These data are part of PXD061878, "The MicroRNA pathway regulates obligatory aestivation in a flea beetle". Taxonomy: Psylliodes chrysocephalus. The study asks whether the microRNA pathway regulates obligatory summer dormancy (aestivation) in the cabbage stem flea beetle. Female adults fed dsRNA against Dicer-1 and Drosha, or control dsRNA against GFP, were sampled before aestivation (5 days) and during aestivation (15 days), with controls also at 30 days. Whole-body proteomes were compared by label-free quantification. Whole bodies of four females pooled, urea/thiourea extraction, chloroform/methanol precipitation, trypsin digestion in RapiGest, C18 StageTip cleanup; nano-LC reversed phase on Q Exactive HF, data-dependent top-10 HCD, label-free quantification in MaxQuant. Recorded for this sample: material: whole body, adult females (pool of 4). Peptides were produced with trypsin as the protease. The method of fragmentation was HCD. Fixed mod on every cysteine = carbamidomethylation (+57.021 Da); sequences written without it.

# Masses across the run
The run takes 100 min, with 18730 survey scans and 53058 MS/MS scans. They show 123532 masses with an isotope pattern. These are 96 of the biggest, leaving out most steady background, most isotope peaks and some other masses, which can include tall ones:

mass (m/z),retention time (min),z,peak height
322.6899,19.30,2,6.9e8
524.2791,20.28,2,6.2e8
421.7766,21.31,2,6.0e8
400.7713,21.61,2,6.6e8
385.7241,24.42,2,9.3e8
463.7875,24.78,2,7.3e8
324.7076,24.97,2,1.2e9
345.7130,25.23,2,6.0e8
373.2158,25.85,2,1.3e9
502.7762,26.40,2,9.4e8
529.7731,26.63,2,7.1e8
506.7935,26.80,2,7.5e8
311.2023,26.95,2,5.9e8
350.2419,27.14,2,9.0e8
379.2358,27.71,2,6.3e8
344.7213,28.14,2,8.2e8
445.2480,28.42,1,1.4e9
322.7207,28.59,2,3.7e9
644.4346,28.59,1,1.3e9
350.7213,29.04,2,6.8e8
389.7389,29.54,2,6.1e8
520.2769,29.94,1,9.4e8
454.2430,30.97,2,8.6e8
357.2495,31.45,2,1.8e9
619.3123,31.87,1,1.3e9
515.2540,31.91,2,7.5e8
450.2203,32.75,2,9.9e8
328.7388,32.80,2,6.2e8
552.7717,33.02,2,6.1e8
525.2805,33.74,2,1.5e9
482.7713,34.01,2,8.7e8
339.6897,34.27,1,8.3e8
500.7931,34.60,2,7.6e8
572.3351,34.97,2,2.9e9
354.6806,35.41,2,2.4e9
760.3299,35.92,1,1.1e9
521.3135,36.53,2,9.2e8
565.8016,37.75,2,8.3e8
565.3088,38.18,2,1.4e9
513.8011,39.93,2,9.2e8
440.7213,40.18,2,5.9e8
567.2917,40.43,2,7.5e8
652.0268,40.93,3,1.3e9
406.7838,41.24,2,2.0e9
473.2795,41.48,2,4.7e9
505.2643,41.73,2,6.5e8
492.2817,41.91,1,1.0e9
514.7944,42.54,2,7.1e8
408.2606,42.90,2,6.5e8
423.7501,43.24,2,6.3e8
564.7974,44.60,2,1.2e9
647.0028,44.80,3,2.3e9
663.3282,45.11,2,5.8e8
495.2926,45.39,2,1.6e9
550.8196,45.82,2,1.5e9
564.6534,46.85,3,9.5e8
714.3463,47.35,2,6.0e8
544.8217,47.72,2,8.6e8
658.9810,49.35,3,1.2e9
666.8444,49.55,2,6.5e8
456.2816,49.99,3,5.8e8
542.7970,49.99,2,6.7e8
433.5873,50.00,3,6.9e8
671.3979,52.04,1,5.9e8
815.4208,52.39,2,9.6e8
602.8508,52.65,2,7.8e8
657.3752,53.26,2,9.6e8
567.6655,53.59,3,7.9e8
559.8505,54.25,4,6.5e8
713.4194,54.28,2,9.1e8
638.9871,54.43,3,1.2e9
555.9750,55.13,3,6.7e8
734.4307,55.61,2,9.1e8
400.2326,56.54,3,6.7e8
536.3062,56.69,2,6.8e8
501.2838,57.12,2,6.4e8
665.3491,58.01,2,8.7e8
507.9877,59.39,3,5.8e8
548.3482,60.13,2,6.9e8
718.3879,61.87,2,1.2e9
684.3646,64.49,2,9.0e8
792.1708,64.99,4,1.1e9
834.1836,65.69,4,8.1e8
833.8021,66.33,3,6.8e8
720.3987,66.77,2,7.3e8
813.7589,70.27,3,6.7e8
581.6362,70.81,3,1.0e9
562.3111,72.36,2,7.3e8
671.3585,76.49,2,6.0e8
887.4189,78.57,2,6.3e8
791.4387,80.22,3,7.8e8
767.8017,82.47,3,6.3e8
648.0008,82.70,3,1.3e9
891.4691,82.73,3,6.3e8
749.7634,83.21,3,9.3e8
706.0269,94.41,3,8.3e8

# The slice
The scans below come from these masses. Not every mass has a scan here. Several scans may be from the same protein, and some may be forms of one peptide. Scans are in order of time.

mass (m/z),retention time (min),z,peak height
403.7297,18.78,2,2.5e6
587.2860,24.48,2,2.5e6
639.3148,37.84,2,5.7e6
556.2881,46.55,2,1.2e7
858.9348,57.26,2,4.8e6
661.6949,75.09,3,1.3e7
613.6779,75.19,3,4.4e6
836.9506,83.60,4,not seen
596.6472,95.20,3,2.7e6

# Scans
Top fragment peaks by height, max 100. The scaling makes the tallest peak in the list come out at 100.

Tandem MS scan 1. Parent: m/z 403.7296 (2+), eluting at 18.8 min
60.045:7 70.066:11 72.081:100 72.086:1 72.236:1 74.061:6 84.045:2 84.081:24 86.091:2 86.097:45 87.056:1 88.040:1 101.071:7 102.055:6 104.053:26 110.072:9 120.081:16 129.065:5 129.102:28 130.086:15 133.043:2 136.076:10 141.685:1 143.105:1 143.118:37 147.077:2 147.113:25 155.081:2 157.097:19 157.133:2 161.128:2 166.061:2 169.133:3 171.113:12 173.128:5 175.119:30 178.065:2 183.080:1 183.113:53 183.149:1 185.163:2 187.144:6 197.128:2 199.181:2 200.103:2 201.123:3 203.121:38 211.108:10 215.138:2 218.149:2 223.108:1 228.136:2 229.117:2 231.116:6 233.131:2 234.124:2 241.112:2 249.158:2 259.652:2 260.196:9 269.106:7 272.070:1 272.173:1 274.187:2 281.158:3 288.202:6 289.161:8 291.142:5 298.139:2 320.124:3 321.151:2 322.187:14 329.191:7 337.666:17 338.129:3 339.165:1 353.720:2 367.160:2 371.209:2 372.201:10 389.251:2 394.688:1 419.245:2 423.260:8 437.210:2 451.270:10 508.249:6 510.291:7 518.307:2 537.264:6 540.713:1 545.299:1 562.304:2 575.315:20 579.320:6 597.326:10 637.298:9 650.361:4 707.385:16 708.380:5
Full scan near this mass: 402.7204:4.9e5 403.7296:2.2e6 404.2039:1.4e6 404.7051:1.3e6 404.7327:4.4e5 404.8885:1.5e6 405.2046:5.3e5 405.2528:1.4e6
Peak identities: y1 (175.12); y2 (288.20); y3 (451.27); y4 (579.32); y5 (650.36); y6 (707.39); b2 (157.10); b3 (228.14); y4-NH3 (562.30); b4-NH3 (339.17); a2 (129.10); imm V (72.08); imm Q-NH3 (84.05); imm L/I (86.10); imm Q (101.07); imm Y (136.08)
Suggested sequence: VGAQYLR, almost certain
Source protein: Thyroglobulin type-1 domain-containing protein (PSYICH_LOCUS773, A0A9P0C7I6)

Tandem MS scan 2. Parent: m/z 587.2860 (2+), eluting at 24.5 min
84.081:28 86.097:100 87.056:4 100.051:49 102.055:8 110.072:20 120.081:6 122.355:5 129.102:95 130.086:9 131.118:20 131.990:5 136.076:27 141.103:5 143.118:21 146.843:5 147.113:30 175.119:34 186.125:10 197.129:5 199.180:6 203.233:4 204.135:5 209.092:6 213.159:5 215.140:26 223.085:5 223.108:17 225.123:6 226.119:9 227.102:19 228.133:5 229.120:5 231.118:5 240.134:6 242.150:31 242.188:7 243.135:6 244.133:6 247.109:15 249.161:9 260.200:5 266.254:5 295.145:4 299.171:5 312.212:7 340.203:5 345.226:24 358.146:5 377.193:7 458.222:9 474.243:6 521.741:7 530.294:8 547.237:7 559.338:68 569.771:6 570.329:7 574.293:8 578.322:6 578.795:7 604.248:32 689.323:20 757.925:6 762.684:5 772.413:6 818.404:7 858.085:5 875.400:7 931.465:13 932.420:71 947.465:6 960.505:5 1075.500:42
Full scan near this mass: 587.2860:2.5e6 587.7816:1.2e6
Peak identities: y1 (175.12); y5++ (244.13); y6 (574.29); y7 (689.32); y8 (875.40); y9 (932.42); b2 (242.15); b3 (299.17); y10-H2O++ (521.74); b2-NH3 (225.12); imm L/I (86.10)
Suggested sequence: LQGWDSTGGPR, highly likely
Source protein: Moesin/ezrin/radixin homolog 1 (PSYICH_LOCUS1352, A0A9P0CCC7)

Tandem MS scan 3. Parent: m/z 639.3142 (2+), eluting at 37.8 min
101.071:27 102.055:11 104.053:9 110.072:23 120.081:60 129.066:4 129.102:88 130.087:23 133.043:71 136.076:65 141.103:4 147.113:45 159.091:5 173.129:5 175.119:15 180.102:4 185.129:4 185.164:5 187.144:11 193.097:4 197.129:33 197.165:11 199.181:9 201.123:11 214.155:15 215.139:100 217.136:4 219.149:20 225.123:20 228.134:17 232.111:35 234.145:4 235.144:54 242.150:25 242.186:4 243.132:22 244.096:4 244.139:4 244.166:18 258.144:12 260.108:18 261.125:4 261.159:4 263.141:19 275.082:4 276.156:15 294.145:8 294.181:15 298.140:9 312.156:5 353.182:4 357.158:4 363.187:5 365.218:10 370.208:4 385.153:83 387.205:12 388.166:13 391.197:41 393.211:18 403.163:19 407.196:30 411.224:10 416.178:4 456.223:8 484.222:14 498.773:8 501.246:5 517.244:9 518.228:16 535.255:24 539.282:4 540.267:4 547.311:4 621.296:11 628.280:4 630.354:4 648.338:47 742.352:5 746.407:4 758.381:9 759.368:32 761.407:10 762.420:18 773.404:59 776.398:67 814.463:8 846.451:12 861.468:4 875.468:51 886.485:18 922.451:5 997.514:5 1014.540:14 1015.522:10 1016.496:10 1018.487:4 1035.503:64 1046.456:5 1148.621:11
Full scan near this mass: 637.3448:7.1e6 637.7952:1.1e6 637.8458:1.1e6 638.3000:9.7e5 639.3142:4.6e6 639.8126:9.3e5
Peak identities: y1 (147.11); y2 (276.16); y3 (407.20); y4 (535.26); y5 (648.34); y6 (776.40); y7 (875.47); y8 (1035.50); b2 (243.13); b3 (403.16); y1-H2O (129.10); y1-NH3 (130.09); y2-H2O (258.14); y4-H2O (517.24); y4-NH3 (518.23); y6-H2O (758.38); y6-NH3 (759.37); b2-H2O (225.12); b3-H2O (385.15); b4-H2O (484.22); a1 (102.06); a2 (215.14); internal-QLQ (370.21); internal-CVQ (388.17); internal-LCVQ (501.25); imm Q (101.07); imm M (104.05); imm C(cam) (133.04)
Suggested sequence: ELCVQLQMEK, almost certain
Source protein: Golgin subfamily A conserved domain-containing protein (PSYICH_LOCUS9704, A0A9P0CY28)

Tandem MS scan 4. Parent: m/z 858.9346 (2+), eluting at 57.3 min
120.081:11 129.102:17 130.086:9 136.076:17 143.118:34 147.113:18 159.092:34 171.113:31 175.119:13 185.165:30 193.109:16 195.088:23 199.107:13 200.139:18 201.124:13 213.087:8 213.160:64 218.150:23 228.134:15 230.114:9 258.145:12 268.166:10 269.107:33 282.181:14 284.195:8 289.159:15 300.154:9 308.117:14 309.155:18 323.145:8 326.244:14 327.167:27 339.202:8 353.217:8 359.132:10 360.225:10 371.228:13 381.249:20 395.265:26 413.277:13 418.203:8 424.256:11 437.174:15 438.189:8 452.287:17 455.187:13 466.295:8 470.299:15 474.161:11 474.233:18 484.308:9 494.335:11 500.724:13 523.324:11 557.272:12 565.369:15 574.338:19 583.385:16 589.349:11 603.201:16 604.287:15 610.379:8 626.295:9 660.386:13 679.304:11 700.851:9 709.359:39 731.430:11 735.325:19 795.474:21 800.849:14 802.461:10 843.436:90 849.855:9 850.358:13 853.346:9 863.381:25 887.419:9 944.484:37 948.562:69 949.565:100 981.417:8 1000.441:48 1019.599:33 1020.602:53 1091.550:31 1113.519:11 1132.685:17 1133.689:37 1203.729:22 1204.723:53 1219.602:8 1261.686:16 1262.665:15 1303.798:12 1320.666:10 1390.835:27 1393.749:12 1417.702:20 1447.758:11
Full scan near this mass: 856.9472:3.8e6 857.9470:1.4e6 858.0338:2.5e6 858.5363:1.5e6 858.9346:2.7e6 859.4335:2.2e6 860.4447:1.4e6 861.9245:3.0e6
Peak identities: y1 (147.11); y2 (218.15); y5 (574.34); y8 (843.44); y9 (944.48); y10 (1091.55); y11 (1219.60); y12 (1320.67); y13 (1417.70); y13++ (709.36); b2 (171.11); b3 (300.15); y1-H2O (129.10); y1-NH3 (130.09); y2-H2O (200.14); y2-NH3 (201.12); y13-NH3++ (700.85); a2 (143.12); internal-PTQ-H2O (309.16); internal-PTQ (327.17); internal-DGW (359.13); internal-PTQF (474.23); internal-PGDGWI (626.30); imm F (120.08); imm W (159.09)
Suggested sequence: GIEPTQFTPGDGWIAK, almost certain
Source protein: Uncharacterized protein (PSYICH_LOCUS11331, A0A9P0CX47)
Probable co-eluting peptide: VLISVALAPQLHIAAAK, 2+, precursor 858.03. Ions: b2 (213.16); b3 (326.24); y4 (360.23); b4 (413.28); b6 (583.39); y9 (948.56); y10 (1019.60); y11 (1132.69)

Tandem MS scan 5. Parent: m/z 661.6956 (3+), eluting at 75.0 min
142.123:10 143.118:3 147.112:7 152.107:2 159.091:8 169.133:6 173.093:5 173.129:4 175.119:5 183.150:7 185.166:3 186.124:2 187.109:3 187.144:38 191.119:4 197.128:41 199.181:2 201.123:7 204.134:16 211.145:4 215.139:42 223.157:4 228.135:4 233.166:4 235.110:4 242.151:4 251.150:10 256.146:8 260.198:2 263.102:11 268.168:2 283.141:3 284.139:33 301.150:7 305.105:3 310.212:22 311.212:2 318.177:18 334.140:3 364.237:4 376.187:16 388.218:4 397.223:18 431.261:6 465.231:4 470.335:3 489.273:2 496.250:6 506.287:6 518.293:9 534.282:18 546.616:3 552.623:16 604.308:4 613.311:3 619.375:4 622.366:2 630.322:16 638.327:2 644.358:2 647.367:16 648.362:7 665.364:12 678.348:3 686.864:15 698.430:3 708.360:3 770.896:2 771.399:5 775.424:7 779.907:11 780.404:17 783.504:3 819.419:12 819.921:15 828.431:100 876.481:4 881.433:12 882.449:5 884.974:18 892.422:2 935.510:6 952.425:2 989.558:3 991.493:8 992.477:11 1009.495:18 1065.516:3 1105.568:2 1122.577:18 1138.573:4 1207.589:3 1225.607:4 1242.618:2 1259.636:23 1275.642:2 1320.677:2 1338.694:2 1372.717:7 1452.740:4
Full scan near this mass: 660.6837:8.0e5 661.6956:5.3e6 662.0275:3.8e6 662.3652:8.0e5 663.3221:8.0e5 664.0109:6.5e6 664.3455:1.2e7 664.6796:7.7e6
Peak identities: y1 (147.11); y2 (204.13); y3 (318.18); y4 (431.26); y5 (518.29); y6 (665.36); y8 (881.43); y9 (1009.50); y10 (1122.58); y11 (1259.64); y11++ (630.32); y12 (1372.72); y12++ (686.86); y13++ (779.91); y14++ (828.43); y14+++ (552.62); y15++ (884.97); b2 (215.14); y2-H2O (186.12); y2-NH3 (187.11); y3-NH3 (301.15); y9-H2O (991.49); y9-NH3 (992.48); y9-H2O++ (496.25); y11-NH3 (1242.62); y12-NH3++ (678.35); y13-H2O++ (770.90); y13-NH3++ (771.40); y14-H2O++ (819.42); y14-NH3++ (819.92); b2-H2O (197.13); b3-H2O (310.21); a2 (187.14); internal-SL-CO (173.13); internal-IP-CO (183.15); internal-SL (201.12); internal-IP (211.15); internal-LH-CO (223.16); internal-LN (228.14); internal-FS (235.11); internal-IQ (242.15); internal-LH (251.15); internal-PW-CO (256.15); internal-DF (263.10); internal-PW (284.14); internal-LHI (364.24); internal-IPW (397.22); internal-PWLH (534.28); internal-PWLHI (647.37); internal-PWLHIQ (775.42); imm W (159.09); y13++ isotope (780.40)
Suggested sequence: ITIPWLHIQTDFSLNGK, almost certain
Source protein: Hemolymph juvenile hormone binding protein (PSYICH_LOCUS113, A0A9P0CGA9)

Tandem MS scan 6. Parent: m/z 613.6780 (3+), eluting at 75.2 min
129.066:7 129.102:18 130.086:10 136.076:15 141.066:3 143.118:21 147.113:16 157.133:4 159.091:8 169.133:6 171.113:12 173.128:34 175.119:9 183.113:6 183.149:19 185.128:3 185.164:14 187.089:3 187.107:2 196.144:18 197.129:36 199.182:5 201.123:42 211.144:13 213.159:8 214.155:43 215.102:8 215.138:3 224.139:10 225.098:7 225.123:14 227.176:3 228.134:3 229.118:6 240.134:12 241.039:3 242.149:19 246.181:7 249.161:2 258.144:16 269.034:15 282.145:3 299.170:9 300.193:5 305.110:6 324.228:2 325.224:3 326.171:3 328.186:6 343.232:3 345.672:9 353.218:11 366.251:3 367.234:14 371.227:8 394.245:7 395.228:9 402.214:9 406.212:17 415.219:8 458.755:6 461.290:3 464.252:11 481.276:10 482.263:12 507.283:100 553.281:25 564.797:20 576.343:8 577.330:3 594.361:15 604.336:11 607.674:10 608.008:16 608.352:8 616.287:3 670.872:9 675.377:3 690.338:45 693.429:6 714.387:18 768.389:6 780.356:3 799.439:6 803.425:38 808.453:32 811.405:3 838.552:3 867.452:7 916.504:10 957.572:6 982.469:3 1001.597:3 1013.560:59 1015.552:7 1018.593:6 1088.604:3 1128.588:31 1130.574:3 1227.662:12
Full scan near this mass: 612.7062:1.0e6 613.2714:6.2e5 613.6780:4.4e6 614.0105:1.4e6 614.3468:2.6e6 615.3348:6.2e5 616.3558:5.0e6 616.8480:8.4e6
Peak identities: y1 (147.11); y2 (246.18); y3 (406.21); y4 (553.28); y5 (690.34); y5++ (345.67); y6 (803.43); y6++ (402.21); y7 (916.50); y7++ (458.76); y8 (1013.56); y8++ (507.28); y9 (1128.59); y9++ (564.80); y10 (1227.66); y11++ (670.87); y12++ (714.39); y14++ (799.44); b2 (242.15); b3 (299.17); y1-H2O (129.10); y1-NH3 (130.09); b2-H2O (224.14); b2-NH3 (225.12); b3-NH3 (282.15); b4-H2O (394.25); b4-NH3 (395.23); b5-H2O (481.28); b5-NH3 (482.26); b6-H2O (594.36); b7-H2O (693.43); b8-H2O (808.45); b10-H2O (1018.59); a2 (214.16); precursor-H2O+++ (607.67); precursor-NH3+++ (608.01); internal-LG-CO (143.12); internal-LG (171.11); internal-LS-CO (173.13); internal-LS-H2O (183.11); internal-PL-CO (183.15); internal-LV-CO (185.16); internal-VD-CO (187.11); internal-LL-CO (199.18); internal-LS (201.12); internal-PL (211.14); internal-LV (213.16); internal-VD (215.10); internal-LL (227.18); internal-GLS-H2O (240.13); internal-GLS (258.14); internal-SLV (300.19); internal-PLL (324.23); internal-DPL (326.17); internal-LVD (328.19); internal-LGLS (371.23); internal-SLVD (415.22); internal-PLLH (461.29); internal-PLLHF (608.35); internal-PLLHFC (768.39)
Suggested sequence: QLGLSLVDPLLHFCVK, almost certain
Source protein: Moesin/ezrin/radixin homolog 1 (PSYICH_LOCUS1352, A0A9P0CCC7)

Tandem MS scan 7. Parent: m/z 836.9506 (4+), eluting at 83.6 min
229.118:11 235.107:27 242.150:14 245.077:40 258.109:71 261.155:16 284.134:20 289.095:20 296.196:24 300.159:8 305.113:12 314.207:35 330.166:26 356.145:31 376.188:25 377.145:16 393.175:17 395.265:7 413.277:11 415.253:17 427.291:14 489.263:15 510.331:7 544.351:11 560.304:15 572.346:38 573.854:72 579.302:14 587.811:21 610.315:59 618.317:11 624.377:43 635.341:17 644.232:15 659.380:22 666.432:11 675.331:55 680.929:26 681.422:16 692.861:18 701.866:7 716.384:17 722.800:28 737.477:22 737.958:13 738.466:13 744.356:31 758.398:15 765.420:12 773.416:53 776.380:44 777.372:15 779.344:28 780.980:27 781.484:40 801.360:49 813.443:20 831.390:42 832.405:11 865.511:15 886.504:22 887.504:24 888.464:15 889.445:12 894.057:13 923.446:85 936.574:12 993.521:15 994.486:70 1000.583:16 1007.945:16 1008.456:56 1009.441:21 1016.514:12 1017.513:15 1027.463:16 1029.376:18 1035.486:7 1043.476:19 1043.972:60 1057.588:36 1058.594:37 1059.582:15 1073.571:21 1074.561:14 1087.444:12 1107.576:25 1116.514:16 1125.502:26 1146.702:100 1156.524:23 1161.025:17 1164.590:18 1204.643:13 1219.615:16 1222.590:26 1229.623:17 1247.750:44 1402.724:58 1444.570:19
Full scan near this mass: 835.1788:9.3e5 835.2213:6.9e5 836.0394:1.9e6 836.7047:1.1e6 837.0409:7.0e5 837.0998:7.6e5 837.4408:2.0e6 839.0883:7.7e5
Peak identities: y6 (666.43); y7 (737.48); y9 (936.57); y11 (1146.70); y11++ (573.85); y12 (1247.75); y12++ (624.38); y13++ (680.93); y15++ (780.98); y17++ (894.06); b2 (245.08); b7 (801.36); b9 (1027.46); b12++ (722.80); b13++ (779.34); b9-H2O (1009.44); a3 (330.17); internal-LLS-H2O (296.20); internal-EIG (300.16); internal-LLS (314.21); internal-EEP (356.15); internal-SLIT (415.25); internal-ILLS (427.29); internal-PEECQ (644.23); y15++ isotope (781.48)
Suggested sequence: DEIGKEEPEECQILLSLITPLAQAHGLLVK at M+1, highly likely
Source protein: Moesin/ezrin/radixin homolog 1 (PSYICH_LOCUS1352, A0A9P0CCC7)

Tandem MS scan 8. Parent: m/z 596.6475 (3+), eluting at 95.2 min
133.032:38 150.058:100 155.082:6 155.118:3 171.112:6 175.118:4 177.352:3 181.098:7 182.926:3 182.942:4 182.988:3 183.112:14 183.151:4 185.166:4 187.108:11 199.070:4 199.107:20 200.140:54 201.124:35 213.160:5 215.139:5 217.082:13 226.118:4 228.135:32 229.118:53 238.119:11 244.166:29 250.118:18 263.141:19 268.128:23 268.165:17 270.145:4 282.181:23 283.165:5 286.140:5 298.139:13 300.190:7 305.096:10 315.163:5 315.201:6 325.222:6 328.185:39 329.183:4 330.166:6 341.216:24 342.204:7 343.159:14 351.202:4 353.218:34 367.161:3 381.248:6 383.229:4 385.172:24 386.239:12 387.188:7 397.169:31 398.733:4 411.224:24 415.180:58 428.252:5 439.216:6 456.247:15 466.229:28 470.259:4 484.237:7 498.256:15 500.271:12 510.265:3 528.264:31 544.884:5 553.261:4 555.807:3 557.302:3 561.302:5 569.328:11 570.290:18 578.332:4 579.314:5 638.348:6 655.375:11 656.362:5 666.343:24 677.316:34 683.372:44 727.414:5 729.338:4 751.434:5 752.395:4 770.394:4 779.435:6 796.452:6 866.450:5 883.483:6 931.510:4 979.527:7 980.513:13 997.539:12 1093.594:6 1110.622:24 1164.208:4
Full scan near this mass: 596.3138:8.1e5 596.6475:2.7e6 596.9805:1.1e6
Peak identities: y1 (150.06); y2 (263.14); y6 (677.32); b2 (228.14); b3 (341.22); b4 (456.25); b5 (570.29); b6 (683.37); b7 (796.45); b8 (883.48); b9 (997.54); b10 (1110.62); b4-NH3 (439.22); b5-NH3 (553.26); b6-NH3 (666.34); b7-NH3 (779.44); b8-NH3 (866.45); b9-H2O (979.53); b9-NH3 (980.51); b10-NH3 (1093.59); a2 (200.14); a4 (428.25); a6 (655.38); internal-PTS-H2O (268.13); internal-PTS (286.14); internal-SEI (330.17); internal-LLD (342.20); internal-LDN (343.16); internal-PTSE (415.18); internal-PTSEI (528.26)
Suggested sequence: NLLDNILSNIPTSEIM at M+1, almost certain
Source protein: Hemolymph juvenile hormone binding protein (PSYICH_LOCUS113, A0A9P0CGA9)

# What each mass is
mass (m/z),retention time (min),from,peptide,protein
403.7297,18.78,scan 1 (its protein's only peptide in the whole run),VGAQYLR,Thyroglobulin type-1 domain-containing protein (A0A9P0C7I6) (rests on one peptide)
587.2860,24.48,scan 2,LQGWDSTGGPR,Moesin/ezrin/radixin homolog 1 (A0A9P0CCC7)
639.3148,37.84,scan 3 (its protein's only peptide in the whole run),ELCVQLQMEK,Golgin subfamily A conserved domain-containing protein (A0A9P0CY28) (rests on one peptide)
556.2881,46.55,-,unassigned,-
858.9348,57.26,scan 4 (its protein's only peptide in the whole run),GIEPTQFTPGDGWIAK,Uncharacterized protein (A0A9P0CX47) (rests on one peptide)
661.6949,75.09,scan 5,ITIPWLHIQTDFSLNGK,Hemolymph juvenile hormone binding protein (A0A9P0CGA9)
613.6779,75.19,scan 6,QLGLSLVDPLLHFCVK,Moesin/ezrin/radixin homolog 1 (A0A9P0CCC7)
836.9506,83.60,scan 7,DEIGKEEPEECQILLSLITPLAQAHGLLVK at M+1,Moesin/ezrin/radixin homolog 1 (A0A9P0CCC7)
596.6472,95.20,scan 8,NLLDNILSNIPTSEIM at M+1,Hemolymph juvenile hormone binding protein (A0A9P0CGA9)

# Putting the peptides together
- Scans 2, 6 and 7: 3 peptides of Moesin/ezrin/radixin homolog 1 (PSYICH_LOCUS1352, A0A9P0CCC7). These scans cover residues 44-59, 586-615 and 621-631 of its 1055 residues.
- Scans 5 and 8: 2 peptides of Hemolymph juvenile hormone binding protein (PSYICH_LOCUS113, A0A9P0CGA9). These scans cover residues 117-133 and 234-249 of its 249 residues.